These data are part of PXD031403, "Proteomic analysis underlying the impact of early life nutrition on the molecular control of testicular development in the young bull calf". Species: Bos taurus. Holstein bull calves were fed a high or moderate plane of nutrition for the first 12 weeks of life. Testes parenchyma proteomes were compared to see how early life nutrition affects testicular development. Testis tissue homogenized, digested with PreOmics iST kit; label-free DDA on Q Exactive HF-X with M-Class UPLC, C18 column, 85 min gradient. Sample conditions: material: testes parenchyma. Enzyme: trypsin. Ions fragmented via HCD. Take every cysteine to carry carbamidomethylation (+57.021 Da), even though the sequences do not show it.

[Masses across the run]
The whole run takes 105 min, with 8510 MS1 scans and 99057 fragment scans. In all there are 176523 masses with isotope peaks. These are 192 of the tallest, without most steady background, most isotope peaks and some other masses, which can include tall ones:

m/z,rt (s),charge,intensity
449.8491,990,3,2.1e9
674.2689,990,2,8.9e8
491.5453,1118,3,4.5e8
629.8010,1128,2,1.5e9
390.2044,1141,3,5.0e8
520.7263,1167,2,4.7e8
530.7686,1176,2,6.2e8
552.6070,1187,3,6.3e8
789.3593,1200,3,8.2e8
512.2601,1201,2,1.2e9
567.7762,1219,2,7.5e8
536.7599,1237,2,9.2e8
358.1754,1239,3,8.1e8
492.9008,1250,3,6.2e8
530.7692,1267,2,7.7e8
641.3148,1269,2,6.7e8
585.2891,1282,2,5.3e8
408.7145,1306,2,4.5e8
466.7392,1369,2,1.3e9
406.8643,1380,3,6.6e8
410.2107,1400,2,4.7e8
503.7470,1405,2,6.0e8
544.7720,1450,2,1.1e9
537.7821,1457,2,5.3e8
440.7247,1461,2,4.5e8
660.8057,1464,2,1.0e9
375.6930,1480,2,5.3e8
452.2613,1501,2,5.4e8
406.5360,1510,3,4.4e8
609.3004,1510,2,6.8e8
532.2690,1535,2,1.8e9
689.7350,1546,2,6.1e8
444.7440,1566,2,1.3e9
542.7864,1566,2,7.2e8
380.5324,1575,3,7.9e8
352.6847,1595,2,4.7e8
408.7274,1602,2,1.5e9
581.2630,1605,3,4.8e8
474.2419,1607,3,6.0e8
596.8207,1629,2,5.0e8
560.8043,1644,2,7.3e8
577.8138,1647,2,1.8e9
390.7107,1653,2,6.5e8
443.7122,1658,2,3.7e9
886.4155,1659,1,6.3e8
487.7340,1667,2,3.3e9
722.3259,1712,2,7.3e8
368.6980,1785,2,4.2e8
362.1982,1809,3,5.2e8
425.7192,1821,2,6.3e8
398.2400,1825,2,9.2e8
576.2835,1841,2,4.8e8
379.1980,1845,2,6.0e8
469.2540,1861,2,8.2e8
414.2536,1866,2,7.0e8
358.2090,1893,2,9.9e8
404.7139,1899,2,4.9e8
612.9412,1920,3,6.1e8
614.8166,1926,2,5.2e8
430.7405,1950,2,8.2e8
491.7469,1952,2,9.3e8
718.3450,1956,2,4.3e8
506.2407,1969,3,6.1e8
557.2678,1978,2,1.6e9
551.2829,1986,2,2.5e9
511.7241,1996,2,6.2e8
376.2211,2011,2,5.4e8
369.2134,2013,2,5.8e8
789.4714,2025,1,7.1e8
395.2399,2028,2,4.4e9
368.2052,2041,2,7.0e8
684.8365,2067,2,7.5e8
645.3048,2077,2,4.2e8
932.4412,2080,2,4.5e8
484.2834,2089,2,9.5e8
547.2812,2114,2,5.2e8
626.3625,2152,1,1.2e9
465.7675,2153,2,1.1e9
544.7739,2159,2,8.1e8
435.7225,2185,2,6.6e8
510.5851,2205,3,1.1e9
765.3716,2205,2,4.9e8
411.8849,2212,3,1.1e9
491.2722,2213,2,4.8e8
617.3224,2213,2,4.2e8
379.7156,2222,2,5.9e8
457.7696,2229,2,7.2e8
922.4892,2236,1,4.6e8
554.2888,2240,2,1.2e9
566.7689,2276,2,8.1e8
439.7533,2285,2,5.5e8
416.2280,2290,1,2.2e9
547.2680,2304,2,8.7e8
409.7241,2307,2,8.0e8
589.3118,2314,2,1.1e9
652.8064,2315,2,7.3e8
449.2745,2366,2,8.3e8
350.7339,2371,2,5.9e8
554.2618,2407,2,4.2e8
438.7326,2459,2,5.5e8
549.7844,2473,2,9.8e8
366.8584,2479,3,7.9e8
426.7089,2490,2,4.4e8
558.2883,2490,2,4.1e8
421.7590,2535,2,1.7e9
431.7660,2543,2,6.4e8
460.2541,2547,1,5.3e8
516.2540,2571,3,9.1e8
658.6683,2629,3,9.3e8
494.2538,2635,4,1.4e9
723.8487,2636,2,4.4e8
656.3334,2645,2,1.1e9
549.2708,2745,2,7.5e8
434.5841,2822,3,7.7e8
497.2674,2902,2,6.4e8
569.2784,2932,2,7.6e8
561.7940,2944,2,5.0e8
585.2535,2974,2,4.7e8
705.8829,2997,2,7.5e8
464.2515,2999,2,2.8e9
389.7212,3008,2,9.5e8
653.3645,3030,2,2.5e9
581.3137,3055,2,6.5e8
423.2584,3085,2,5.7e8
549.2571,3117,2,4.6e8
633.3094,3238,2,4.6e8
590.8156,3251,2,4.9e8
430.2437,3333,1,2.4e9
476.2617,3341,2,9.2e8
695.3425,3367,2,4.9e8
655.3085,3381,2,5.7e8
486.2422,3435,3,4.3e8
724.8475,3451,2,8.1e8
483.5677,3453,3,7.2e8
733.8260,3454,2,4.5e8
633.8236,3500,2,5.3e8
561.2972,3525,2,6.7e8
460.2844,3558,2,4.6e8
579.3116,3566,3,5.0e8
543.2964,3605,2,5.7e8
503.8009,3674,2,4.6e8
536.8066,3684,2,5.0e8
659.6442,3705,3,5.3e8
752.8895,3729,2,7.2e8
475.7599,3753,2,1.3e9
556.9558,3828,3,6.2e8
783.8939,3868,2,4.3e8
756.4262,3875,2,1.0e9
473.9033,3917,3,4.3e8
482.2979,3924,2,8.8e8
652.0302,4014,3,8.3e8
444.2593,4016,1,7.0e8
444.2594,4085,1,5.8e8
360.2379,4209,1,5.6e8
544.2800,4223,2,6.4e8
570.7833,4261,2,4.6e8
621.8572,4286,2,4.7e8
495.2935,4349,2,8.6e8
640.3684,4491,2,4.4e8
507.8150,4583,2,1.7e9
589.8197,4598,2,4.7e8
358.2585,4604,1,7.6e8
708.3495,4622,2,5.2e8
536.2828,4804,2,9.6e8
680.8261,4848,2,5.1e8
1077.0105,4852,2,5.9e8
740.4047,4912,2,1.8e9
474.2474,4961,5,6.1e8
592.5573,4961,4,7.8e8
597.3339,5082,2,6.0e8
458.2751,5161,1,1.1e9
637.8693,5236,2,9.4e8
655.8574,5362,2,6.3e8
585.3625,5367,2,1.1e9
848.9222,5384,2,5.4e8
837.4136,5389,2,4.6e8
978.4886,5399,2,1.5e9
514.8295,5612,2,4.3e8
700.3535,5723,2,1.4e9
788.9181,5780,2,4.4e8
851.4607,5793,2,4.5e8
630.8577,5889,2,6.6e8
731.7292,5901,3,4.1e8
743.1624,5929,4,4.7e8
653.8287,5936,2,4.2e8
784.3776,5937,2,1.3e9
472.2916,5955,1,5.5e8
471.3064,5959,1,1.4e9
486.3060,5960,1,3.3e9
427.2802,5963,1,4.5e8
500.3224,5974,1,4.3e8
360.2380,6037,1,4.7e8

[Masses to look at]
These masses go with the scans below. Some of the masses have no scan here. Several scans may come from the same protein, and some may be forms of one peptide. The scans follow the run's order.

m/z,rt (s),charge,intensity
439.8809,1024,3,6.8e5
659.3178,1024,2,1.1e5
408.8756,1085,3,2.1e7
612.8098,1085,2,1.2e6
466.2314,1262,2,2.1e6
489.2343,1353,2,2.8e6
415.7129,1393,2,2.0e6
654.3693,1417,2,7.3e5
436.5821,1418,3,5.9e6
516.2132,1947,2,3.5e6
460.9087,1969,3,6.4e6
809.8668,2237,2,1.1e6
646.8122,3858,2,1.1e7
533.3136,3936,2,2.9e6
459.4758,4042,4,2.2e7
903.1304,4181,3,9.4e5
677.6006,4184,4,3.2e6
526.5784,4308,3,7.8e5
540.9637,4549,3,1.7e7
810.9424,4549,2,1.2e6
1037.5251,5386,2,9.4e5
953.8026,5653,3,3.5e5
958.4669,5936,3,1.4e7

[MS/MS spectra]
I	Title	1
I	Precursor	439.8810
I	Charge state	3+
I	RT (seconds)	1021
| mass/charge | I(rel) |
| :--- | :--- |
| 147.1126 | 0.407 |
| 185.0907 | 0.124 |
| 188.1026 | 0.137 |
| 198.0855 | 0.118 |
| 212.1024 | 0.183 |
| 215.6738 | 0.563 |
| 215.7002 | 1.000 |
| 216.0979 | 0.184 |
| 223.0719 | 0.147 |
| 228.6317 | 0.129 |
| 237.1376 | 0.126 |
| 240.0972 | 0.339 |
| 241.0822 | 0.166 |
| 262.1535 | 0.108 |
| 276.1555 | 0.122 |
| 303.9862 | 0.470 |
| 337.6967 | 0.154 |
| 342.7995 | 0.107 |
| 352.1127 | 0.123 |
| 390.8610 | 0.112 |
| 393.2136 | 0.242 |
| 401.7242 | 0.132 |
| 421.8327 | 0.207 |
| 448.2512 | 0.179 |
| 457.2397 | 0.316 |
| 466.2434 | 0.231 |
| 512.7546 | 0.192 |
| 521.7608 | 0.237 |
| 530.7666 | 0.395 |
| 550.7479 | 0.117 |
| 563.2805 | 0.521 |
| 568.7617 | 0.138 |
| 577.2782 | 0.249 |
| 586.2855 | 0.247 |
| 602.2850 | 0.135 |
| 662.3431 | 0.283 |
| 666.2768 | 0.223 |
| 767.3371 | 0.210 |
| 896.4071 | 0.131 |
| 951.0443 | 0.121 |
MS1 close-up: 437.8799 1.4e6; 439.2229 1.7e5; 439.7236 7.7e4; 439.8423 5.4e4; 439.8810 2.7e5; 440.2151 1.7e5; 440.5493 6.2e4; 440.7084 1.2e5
Interpreted peaks: 147.11 y1 +K, 276.16 y2 +E, 337.70 y5^2+ +ERL, 401.72 y6^2+ +Q, 466.24 y7^2+ +E, 530.77 y8^2+ +E, 393.21 y6-NH3^2+, 457.24 y7-H2O^2+, 521.76 y8-H2O^2+, 586.29 y9-NH3^2+, 240.10 b2-H2O, 241.08 b2-NH3
Peptide call: EQEEQERLEK
Chance of being right: 99%
Alternatives: none
Protein: MAP7 domain containing 2 (MAP7D2, A0AAA9SFZ5)

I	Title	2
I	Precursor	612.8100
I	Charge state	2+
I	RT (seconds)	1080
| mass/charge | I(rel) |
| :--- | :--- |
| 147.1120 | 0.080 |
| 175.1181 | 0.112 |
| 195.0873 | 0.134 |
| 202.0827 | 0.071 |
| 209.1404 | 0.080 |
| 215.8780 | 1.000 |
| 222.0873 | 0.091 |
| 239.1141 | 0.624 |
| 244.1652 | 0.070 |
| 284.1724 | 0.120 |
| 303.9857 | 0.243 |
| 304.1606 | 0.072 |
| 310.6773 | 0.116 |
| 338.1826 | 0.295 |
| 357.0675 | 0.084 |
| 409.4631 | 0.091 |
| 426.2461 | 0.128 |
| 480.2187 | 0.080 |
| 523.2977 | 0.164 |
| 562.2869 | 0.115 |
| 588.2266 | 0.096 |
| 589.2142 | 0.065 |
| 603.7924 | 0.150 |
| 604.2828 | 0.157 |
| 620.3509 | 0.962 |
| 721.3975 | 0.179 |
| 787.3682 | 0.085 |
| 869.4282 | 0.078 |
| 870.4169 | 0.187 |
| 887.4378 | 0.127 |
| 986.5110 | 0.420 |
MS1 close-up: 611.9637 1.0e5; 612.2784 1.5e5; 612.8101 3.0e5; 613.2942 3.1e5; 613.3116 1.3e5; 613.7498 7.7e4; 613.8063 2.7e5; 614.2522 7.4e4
Interpreted peaks: 147.11 y1 +K, 284.17 y2 +H, 887.44 y7, 986.51 y8 +V, 562.29 y9^2+ +H, 239.11 b2 +TH, 338.18 b3 +V, 869.43 y7-H2O, 870.42 y7-NH3
Peptide call: THVQEFAQHK
Chance of being right: 99%
Alternatives: none
Protein: Kinectin 1 (KTN1, A0AAA9SFW6)

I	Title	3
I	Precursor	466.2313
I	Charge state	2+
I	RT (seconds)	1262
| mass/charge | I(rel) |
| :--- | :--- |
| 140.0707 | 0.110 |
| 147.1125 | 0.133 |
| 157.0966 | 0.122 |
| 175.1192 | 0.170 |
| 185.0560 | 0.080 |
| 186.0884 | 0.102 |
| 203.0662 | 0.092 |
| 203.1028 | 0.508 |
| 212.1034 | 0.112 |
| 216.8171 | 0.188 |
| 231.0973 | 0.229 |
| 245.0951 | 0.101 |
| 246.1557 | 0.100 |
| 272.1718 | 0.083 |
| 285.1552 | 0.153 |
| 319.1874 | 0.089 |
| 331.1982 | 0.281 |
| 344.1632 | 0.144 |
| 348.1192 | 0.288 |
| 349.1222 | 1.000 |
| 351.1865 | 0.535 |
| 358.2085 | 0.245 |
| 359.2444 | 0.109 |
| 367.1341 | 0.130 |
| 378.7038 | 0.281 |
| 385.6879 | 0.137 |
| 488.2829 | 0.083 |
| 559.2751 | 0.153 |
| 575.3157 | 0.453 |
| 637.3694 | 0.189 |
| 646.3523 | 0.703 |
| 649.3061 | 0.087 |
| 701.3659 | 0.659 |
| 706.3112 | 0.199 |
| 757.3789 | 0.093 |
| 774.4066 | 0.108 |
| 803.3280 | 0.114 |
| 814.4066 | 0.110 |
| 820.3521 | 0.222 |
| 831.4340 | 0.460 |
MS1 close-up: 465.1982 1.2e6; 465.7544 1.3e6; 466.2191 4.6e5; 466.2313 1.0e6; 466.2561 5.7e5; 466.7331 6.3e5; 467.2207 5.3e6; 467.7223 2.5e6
Interpreted peaks: 147.11 y1 +K, 358.21 y3 +PN, 701.37 y6 +PM[Oxidation]V, 351.19 y6^2+, 231.10 b2 +TE, 637.37 y6-CH4SO, 319.19 y6-CH4SO^2+, 203.10 a2, 344.16 int PM[Oxidation]V
Peptide call: TEPM[Oxidation]VPNK
Chance of being right: 90%
Alternatives: none
Protein: MAP7 domain containing 2 (MAP7D2, A0AAA9SFZ5)

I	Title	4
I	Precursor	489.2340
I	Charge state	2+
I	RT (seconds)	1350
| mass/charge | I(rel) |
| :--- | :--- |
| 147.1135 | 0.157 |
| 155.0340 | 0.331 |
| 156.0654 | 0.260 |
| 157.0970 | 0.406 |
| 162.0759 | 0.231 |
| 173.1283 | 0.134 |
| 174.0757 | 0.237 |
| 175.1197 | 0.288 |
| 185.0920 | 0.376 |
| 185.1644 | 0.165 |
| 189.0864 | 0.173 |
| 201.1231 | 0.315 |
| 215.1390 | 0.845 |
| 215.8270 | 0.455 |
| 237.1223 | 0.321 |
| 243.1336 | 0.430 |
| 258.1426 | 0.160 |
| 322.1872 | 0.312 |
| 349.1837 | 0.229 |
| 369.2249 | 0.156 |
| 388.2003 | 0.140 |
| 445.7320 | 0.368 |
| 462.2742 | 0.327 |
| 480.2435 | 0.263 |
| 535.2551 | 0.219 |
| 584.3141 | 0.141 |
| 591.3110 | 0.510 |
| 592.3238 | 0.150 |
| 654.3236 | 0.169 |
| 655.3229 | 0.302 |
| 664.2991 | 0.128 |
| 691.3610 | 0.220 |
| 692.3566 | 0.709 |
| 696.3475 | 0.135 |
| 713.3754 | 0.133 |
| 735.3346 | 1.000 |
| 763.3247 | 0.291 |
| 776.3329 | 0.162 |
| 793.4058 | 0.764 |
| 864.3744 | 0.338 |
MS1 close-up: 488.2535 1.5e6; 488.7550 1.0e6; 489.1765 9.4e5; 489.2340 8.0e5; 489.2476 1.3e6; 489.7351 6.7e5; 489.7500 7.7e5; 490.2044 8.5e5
Interpreted peaks: 147.11 y1 +K, 535.26 y4 +MEQ, 664.30 y5 +E, 735.33 y6 +A, 864.37 y7 +E, 243.13 b2 +LE, 258.14 y2-NH3, 215.14 a2
Peptide call: LEAEMEQK
Chance of being right: 99%
Alternatives: none
Protein: ubiquitinyl hydrolase 1 (OTUD6B, A0AAA9TEN1)
Apparently also in the isolation window: SPTTELSSR, charge 2, m/z 489.25; its peaks: 175.12 y1, 185.09 b2, 349.18 y3, 591.31 y5, 692.36 y6, 793.41 y7

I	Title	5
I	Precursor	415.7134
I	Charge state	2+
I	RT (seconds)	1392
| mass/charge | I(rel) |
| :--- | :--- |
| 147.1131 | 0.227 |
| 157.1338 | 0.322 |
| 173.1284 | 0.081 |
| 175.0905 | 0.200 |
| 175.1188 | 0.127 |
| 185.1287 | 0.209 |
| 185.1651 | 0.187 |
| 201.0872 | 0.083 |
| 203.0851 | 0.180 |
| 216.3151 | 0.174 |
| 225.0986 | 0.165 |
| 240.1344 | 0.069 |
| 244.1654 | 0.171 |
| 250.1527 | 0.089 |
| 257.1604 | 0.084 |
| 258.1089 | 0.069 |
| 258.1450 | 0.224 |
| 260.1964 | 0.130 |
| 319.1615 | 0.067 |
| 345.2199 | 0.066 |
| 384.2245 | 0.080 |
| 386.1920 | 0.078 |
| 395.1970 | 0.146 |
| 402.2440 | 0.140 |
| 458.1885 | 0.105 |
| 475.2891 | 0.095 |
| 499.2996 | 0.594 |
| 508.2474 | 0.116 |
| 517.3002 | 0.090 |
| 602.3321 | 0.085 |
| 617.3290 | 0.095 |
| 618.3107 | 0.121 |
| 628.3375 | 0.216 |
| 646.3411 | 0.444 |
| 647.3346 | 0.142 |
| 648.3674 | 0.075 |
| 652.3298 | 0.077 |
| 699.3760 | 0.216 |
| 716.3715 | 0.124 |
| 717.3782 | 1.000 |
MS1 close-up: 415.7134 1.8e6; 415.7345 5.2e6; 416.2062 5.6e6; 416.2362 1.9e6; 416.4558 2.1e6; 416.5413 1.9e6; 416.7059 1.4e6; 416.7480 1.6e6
Interpreted peaks: 175.12 y1 +R, 345.22 y3 +AV, 402.24 y4 +G, 499.30 y5 +P, 250.15 y5^2+, 628.34 y6 +E, 699.38 y7 +A, 203.09 b2 +MA, 257.16 y2-NH3, 175.09 a2
Peptide call: MAEPGAVR
Chance of being right: 99%
Alternatives: none
Protein: MAP7 domain containing 2 (MAP7D2, A0AAA9SFZ5)

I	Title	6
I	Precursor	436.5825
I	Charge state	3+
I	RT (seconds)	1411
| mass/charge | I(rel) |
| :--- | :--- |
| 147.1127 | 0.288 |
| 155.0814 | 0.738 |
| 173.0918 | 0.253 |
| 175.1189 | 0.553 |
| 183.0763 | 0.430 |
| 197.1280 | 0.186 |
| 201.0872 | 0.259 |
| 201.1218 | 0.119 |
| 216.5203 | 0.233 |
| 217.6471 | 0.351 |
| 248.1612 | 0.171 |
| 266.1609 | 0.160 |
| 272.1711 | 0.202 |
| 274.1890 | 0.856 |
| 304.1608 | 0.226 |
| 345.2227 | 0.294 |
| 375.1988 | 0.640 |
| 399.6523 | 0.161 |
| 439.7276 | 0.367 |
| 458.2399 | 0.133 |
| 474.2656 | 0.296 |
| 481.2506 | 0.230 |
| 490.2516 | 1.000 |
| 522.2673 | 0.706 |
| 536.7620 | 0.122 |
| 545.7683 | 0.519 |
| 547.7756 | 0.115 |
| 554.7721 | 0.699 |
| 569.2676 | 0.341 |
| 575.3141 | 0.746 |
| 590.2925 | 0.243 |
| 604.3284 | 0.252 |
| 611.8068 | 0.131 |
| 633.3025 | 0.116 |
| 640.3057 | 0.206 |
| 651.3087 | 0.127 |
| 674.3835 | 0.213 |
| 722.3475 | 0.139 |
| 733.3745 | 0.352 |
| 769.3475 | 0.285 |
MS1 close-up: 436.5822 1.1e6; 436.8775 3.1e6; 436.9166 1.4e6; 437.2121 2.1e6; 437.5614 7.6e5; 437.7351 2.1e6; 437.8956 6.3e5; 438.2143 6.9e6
Interpreted peaks: 147.11 y1 +K, 248.16 y2 +T, 604.33 y5 +EQV, 733.37 y6 +E, 266.16 b2 +HK, 481.25 b8^2+
Peptide call: HKPVLEEQVTK
Chance of being right: 90%
Alternatives: none
Protein: Kinectin 1 (KTN1, A0AAA9SFW6)

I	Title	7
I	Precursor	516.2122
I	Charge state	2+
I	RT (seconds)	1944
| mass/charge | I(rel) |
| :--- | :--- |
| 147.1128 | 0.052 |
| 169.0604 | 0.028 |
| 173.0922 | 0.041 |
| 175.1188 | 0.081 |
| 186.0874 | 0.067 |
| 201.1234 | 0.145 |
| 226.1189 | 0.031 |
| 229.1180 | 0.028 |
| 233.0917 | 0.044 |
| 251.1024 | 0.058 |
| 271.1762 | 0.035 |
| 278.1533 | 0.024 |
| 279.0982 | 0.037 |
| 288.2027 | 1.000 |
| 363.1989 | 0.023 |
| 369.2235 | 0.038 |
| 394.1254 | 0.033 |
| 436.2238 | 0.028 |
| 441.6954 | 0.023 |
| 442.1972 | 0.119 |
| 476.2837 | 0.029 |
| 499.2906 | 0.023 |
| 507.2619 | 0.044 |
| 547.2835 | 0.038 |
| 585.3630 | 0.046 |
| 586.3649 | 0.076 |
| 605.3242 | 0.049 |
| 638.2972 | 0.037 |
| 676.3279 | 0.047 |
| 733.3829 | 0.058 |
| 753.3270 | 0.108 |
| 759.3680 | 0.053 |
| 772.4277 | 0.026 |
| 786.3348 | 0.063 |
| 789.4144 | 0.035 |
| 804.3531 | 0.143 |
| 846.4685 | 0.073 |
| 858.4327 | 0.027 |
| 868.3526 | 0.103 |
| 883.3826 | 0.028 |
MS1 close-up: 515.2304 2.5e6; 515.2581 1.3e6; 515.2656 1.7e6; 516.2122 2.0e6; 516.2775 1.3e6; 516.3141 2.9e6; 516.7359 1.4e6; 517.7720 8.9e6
Interpreted peaks: 147.11 y1 +K, 278.15 y2 +M, 436.22 y4 +SA, 507.26 y5 +A, 638.30 y6 +M, 753.33 y7 +D, 868.35 y8 +D, 279.10 b2 +YD, 394.13 b3 +D, 251.10 a2
Peptide call: YDDMASAMK
Chance of being right: 99%
Alternatives: none
Protein: 14-3-3 protein eta (YWHAH, P68509)

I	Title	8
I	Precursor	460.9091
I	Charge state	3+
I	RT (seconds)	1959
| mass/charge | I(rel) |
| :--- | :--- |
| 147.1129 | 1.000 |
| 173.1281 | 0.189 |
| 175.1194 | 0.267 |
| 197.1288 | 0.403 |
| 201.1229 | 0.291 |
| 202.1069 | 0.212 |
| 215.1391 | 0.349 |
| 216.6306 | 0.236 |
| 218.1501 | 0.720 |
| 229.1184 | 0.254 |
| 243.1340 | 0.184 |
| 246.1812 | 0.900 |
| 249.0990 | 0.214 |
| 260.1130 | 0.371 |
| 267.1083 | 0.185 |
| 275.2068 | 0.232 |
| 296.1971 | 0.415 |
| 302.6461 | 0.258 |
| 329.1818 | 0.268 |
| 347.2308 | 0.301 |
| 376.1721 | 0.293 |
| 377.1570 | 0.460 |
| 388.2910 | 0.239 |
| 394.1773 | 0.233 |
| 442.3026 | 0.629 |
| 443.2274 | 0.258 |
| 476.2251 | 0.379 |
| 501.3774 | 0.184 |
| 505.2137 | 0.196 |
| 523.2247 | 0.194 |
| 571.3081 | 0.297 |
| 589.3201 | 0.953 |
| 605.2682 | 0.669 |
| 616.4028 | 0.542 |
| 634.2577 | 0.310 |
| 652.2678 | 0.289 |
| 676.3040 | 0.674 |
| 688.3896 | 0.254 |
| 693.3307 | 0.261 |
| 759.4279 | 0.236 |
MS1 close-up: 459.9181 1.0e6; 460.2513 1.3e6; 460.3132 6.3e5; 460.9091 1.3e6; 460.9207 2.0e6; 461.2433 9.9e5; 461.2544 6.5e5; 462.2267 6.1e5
Interpreted peaks: 147.11 y1 +K, 218.15 y2 +A, 589.32 y5 +ELE, 688.39 y6 +V, 759.43 y7 +A, 693.33 b6, 201.12 y2-NH3, 329.18 y3-H2O, 571.31 y5-H2O, 376.17 b3-H2O, 377.16 b3-NH3, 476.23 b4-NH3, 605.27 b5-NH3, 302.65 b5-H2O^2+, 676.30 b6-NH3, 215.14 int EL-CO, 229.12 int VE, 243.13 int EL
Peptide call: QQHVEAVELEAK
Chance of being right: 99%
Alternatives: none
Protein: Kinectin 1 (KTN1, A0AAA9SFW6)
Apparently also in the isolation window: EHQQELDIIKK, charge 3, m/z 460.92; its peaks: 267.11 b2, 275.21 y2, 388.29 y3, 501.38 y4, 523.22 b4, 616.40 y5, 652.27 b5

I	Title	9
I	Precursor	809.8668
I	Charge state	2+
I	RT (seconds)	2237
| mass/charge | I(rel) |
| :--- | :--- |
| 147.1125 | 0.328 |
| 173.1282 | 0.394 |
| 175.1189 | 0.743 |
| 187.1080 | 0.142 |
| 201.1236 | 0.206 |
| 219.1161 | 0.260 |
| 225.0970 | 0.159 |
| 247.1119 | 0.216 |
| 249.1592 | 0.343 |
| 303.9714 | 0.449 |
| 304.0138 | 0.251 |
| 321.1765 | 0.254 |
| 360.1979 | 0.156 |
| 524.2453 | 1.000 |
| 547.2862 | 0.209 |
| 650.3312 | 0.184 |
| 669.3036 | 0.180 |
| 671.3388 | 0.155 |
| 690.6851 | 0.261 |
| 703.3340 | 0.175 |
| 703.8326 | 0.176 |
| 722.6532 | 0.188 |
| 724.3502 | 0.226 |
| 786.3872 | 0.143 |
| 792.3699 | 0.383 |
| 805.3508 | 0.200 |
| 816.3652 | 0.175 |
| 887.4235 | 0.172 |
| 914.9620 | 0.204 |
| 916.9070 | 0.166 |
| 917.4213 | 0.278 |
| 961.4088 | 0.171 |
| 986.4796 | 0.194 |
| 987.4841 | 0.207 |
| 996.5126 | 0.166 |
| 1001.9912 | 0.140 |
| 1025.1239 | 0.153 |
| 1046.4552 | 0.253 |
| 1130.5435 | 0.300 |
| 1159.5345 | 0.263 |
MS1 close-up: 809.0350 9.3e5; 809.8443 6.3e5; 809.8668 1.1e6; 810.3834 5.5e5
Interpreted peaks: none
Peptide call: no peptide assigned

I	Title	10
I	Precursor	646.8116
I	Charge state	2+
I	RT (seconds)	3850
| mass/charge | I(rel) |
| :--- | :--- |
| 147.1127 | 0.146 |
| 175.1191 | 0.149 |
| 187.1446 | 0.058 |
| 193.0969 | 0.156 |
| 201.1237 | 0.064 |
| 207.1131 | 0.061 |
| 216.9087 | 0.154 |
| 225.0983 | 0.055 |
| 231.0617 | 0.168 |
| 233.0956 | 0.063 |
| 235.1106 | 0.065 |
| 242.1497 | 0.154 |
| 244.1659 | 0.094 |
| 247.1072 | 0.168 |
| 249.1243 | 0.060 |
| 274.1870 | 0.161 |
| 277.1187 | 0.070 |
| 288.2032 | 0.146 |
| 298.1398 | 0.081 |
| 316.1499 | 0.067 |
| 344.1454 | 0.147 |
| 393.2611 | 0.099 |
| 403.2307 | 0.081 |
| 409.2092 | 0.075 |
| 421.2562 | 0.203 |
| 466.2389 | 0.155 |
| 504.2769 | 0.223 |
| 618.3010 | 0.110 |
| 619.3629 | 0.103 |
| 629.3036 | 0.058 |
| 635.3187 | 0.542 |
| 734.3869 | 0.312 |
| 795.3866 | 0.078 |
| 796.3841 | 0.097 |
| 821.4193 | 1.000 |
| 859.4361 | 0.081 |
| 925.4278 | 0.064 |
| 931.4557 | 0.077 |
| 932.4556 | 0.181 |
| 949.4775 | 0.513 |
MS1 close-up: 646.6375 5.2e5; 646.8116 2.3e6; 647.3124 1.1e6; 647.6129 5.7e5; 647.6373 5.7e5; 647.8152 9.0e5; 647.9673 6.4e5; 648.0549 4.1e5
Interpreted peaks: 175.12 y1 +R, 274.19 y2 +V, 403.23 y3 +E, 504.28 y4 +T, 635.32 y5 +M, 734.39 y6 +V, 821.42 y7 +S, 949.48 y8 +Q, 231.06 b2 +DD, 344.15 b3 +I, 932.46 y8-NH3, 466.24 y8-H2O^2+, 316.15 a3, 233.10 int MT, 242.15 int IQ
Peptide call: DDIQSVMTEVR
Chance of being right: 99%
Alternatives: none
Protein: Coatomer subunit beta (COPB1, A0JN39)

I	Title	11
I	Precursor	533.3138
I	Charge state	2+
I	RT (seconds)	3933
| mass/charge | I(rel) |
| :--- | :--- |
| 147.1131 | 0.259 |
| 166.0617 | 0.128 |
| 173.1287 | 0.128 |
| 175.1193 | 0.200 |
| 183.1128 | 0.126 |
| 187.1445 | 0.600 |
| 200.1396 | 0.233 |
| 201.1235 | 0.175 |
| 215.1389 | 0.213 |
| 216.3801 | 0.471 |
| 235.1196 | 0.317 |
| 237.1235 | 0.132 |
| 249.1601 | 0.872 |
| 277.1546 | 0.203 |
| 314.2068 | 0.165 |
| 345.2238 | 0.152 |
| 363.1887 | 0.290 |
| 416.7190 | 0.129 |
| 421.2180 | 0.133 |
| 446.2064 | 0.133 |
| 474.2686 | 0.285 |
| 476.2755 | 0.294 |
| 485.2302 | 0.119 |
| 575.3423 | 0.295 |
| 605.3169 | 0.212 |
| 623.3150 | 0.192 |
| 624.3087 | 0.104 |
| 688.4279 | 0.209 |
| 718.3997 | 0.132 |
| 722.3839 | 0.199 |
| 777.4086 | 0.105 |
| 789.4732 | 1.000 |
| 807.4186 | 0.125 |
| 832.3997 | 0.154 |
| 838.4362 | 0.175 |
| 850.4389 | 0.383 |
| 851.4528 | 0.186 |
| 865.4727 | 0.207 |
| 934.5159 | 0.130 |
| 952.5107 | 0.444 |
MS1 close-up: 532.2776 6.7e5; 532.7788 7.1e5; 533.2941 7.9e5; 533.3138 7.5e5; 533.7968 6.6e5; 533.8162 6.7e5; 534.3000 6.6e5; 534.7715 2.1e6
Interpreted peaks: 147.11 y1 +K, 363.19 y3 +TD, 476.28 y4 +I, 575.34 y5 +V, 688.43 y6 +L, 789.47 y7 +T, 277.15 b2 +LY, 249.16 a2, 314.21 int TLV
Peptide call: LYTLVITDK
Chance of being right: 99%
Alternatives: none
Protein: Large ribosomal subunit protein eL38 (RPL38, Q32PB9)

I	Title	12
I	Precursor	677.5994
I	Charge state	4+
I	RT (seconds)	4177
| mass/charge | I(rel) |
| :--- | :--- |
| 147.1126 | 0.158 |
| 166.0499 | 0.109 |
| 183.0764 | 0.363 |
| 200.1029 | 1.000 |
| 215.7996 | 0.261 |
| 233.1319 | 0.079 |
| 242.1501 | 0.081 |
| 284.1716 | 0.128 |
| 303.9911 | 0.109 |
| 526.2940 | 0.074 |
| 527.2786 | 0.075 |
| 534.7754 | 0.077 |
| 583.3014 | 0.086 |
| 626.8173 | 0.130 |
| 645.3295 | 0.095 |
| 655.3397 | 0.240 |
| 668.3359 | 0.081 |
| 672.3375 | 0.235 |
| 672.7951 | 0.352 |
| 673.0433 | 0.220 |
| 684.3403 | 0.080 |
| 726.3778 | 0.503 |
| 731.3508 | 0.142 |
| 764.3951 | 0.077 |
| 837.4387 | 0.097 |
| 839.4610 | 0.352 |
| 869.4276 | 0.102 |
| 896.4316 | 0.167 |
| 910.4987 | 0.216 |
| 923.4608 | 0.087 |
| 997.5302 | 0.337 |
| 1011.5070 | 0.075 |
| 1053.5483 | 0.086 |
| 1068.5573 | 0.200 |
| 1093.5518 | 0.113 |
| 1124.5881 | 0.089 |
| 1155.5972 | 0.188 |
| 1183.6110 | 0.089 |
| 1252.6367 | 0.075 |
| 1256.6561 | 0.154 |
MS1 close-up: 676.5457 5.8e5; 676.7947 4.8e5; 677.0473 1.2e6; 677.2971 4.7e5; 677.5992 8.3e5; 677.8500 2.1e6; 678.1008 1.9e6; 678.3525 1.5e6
Interpreted peaks: 147.11 y1 +K, 284.17 y2 +H, 526.29 y4 +EL, 655.34 y5 +E, 726.38 y6 +A, 839.46 y7 +L, 910.50 y8 +A, 997.53 y9 +S, 1068.56 y10 +A, 1155.60 y11 +S, 1256.66 y12 +T, 200.10 b2 +AQ, 1252.64 b11, 684.34 y13-NH3^2+, 183.08 b2-NH3, 242.15 int QI
Peptide call: AQIQQFHSQIAAQTSASALAEELHK
Chance of being right: 98%
Alternatives: none
Protein: Kinectin 1 (KTN1, A0AAA9SFW6)

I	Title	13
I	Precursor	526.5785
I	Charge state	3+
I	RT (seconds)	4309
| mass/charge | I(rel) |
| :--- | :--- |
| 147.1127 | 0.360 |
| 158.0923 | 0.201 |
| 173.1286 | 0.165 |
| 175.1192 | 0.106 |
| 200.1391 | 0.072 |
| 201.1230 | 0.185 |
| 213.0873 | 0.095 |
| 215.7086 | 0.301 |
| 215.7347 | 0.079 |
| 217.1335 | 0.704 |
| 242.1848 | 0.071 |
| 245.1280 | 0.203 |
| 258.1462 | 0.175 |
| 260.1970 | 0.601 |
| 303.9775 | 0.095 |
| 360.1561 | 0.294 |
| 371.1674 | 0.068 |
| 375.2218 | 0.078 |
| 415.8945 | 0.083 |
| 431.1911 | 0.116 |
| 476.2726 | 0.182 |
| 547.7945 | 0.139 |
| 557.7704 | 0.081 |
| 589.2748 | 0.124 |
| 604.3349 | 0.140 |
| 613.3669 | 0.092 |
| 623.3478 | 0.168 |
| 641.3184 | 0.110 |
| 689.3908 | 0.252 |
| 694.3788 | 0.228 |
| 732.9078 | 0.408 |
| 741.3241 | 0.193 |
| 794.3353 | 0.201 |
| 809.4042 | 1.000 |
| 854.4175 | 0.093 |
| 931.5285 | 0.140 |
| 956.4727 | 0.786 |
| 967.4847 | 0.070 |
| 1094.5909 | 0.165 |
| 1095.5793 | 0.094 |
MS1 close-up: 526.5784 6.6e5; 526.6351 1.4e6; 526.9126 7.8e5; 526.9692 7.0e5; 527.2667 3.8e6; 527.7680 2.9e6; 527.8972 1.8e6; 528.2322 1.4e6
Interpreted peaks: 175.12 y1 +R, 741.32 y6, 371.17 y6^2+, 854.42 y7 +I, 967.48 y8 +L, 557.77 y9^2+ +M[Oxidation], 158.09 a2
Peptide call: NAFMM[Oxidation]LIHADQDR
Chance of being right: 85%
Alternatives: none
Protein: Coatomer subunit beta (COPB1, A0JN39)

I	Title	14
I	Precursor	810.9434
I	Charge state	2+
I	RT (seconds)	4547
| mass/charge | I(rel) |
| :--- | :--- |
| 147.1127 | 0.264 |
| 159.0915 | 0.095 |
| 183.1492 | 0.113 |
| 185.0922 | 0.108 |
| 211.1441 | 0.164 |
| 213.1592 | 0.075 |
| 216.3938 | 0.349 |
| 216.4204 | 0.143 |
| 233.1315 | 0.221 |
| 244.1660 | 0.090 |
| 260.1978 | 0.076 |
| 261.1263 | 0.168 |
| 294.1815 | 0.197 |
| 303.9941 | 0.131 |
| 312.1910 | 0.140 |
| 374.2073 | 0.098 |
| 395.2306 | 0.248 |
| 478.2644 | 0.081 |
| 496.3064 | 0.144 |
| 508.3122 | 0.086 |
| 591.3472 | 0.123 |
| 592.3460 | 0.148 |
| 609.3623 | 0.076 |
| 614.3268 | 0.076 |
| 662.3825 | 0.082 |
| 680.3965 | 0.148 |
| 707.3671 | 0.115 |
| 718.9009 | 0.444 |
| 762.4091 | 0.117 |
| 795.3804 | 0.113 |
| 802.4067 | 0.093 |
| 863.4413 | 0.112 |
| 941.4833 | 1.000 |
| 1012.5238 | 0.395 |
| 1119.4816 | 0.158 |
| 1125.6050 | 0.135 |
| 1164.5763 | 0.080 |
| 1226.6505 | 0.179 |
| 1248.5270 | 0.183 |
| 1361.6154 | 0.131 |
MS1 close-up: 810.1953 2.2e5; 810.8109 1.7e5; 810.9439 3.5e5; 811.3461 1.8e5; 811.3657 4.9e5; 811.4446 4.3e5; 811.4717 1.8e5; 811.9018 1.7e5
Interpreted peaks: 147.11 y1 +K, 260.20 y2 +I, 592.35 y5 +FAN, 707.37 y6 +D, 941.48 y8 +PH, 1012.52 y9 +A, 1125.61 y10 +L, 1226.65 y11 +T, 718.90 y13^2+ +PL, 762.41 y14^2+ +S, 185.09 b2 +PS, 395.23 b4 +PL, 609.36 b6 +TL, 680.40 b7 +A, 478.26 b5-H2O, 591.35 b6-H2O, 662.38 b7-H2O, 183.15 int PL-CO, 211.14 int PL, 294.18 int PLT-H2O, 312.19 int PLT
Peptide call: PSPLTLAPHDFANIK
Chance of being right: 99%
Alternatives: none
Protein: Coatomer subunit beta (COPB1, A0JN39)

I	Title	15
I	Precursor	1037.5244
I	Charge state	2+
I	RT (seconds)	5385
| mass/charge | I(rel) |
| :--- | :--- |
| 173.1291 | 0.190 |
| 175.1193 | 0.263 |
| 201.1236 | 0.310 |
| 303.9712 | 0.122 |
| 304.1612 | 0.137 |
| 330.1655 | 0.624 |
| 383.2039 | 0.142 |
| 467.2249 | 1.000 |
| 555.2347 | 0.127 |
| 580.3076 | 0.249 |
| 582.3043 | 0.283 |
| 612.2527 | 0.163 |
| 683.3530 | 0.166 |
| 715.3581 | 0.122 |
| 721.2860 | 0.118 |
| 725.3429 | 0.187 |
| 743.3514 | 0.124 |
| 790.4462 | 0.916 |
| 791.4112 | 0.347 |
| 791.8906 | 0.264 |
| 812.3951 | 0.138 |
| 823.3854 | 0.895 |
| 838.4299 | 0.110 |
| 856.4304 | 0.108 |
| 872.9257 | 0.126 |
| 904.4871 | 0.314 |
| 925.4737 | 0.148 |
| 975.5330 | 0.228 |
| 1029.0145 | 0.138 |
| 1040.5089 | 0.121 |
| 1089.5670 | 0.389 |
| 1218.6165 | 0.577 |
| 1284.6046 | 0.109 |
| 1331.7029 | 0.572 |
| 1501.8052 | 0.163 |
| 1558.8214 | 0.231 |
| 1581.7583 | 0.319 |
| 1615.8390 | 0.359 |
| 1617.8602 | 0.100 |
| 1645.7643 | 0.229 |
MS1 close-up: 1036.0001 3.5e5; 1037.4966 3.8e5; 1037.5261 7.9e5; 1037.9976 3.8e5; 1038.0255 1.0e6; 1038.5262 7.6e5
Interpreted peaks: 175.12 y1 +R, 304.16 y2 +E, 467.22 y3 +Y, 580.31 y4 +I, 790.45 y6 +PL, 904.49 y7 +N, 975.53 y8 +A, 1089.57 y9 +N, 1218.62 y10 +E, 1331.70 y11 +L, 1501.81 y13 +GL, 1558.82 y14 +G, 1615.84 y15 +G, 743.35 b10, 856.43 b11 +L, 1284.60 b15, 555.23 b8-H2O, 612.25 b9-H2O, 725.34 b10-H2O, 838.43 b11-H2O, 715.36 a10, 1029.01 p-NH3^2+
Peptide call: VGGGGMGGGLLENANPLIYER
Chance of being right: 99%
Alternatives: none
Protein: Cytosolic iron-sulfur assembly component 2B (CIAO2B, E1BC22)

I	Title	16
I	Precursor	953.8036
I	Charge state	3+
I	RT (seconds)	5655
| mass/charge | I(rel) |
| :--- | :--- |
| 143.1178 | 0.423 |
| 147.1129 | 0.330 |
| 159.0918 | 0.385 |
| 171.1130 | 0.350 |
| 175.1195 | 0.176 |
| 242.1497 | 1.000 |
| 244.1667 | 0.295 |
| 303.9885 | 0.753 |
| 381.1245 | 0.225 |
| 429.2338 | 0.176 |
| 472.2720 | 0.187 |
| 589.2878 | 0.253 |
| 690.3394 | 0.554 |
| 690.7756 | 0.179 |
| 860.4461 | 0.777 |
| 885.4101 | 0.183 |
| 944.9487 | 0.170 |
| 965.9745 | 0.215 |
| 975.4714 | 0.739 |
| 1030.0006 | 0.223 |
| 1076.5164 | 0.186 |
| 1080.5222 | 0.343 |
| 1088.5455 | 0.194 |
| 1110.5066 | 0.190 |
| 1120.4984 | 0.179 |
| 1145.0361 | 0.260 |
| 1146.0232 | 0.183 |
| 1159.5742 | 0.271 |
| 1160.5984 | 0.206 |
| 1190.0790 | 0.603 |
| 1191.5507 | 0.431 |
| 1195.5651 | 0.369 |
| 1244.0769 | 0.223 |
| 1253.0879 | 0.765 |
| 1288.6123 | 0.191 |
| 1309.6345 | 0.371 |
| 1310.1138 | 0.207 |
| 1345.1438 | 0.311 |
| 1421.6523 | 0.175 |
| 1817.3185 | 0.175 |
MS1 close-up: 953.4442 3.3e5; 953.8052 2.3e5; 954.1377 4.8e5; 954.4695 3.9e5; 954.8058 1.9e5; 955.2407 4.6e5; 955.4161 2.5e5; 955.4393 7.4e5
Interpreted peaks: 175.12 y1 +R, 589.29 y5, 690.34 y6 +T, 860.45 y8 +GI, 975.47 y9 +D, 1088.55 y10 +L, 1159.57 y11 +A, 1288.61 y12 +E, 1030.00 y18^2+, 1080.52 y19^2+ +T, 1145.04 y20^2+ +E, 1195.57 y21^2+ +T, 1253.09 y22^2+ +D, 1309.63 y23^2+ +L, 1345.14 y24^2+ +A, 171.11 b2 +GL, 242.15 b3 +A, 1244.08 y22-H2O^2+, 1076.52 b20-H2O^2+, 1191.55 b22-H2O^2+, 143.12 a2
Peptide call: GLALDTETELERQDEALDGITEAVDR
Chance of being right: 99%
Alternatives: none
Protein: Synaptosomal-associated protein 47 (SNAP47, A6QP11)

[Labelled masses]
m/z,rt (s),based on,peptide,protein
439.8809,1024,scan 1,EQEEQERLEK,MAP7D2
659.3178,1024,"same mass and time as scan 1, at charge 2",EQEEQERLEK,MAP7D2
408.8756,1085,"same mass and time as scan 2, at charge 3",THVQEFAQHK,KTN1
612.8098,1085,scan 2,THVQEFAQHK,KTN1
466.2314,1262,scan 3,TEPM[Oxidation]VPNK,MAP7D2
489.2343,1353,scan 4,LEAEMEQK,OTUD6B
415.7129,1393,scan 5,MAEPGAVR,MAP7D2
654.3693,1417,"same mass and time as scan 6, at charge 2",HKPVLEEQVTK,KTN1
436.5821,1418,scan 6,HKPVLEEQVTK,KTN1
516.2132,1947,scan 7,YDDMASAMK,YWHAH
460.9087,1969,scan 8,QQHVEAVELEAK,KTN1
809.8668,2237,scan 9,not assigned,-
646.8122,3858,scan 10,DDIQSVMTEVR,COPB1
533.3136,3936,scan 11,LYTLVITDK,RPL38
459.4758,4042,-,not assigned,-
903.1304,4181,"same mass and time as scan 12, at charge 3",AQIQQFHSQIAAQTSASALAEELHK,KTN1
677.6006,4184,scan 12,AQIQQFHSQIAAQTSASALAEELHK,KTN1
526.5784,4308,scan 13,NAFMM[Oxidation]LIHADQDR,COPB1
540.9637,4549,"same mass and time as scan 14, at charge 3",PSPLTLAPHDFANIK,COPB1
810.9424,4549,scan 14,PSPLTLAPHDFANIK,COPB1
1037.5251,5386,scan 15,VGGGGMGGGLLENANPLIYER,CIAO2B
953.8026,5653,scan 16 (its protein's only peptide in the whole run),GLALDTETELERQDEALDGITEAVDR,SNAP47 (rests on one peptide)
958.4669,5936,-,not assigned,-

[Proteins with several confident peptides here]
- Scans 1, 3 and 5: 3 peptides of MAP7 domain containing 2 (MAP7D2, A0AAA9SFZ5). These scans cover residues 27-34, 452-461 and 612-619 of its 765 residues.
- Scans 2, 6, 8 and 12: 4 peptides of Kinectin 1 (KTN1, A0AAA9SFW6). These scans cover residues 121-131, 583-607, 909-918 and 1062-1073 of its 1357 residues.
- Scans 10, 13 and 14: 3 peptides of Coatomer subunit beta (COPB1, A0JN39). These scans cover residues 192-204, 470-480 and 772-786 of its 953 residues.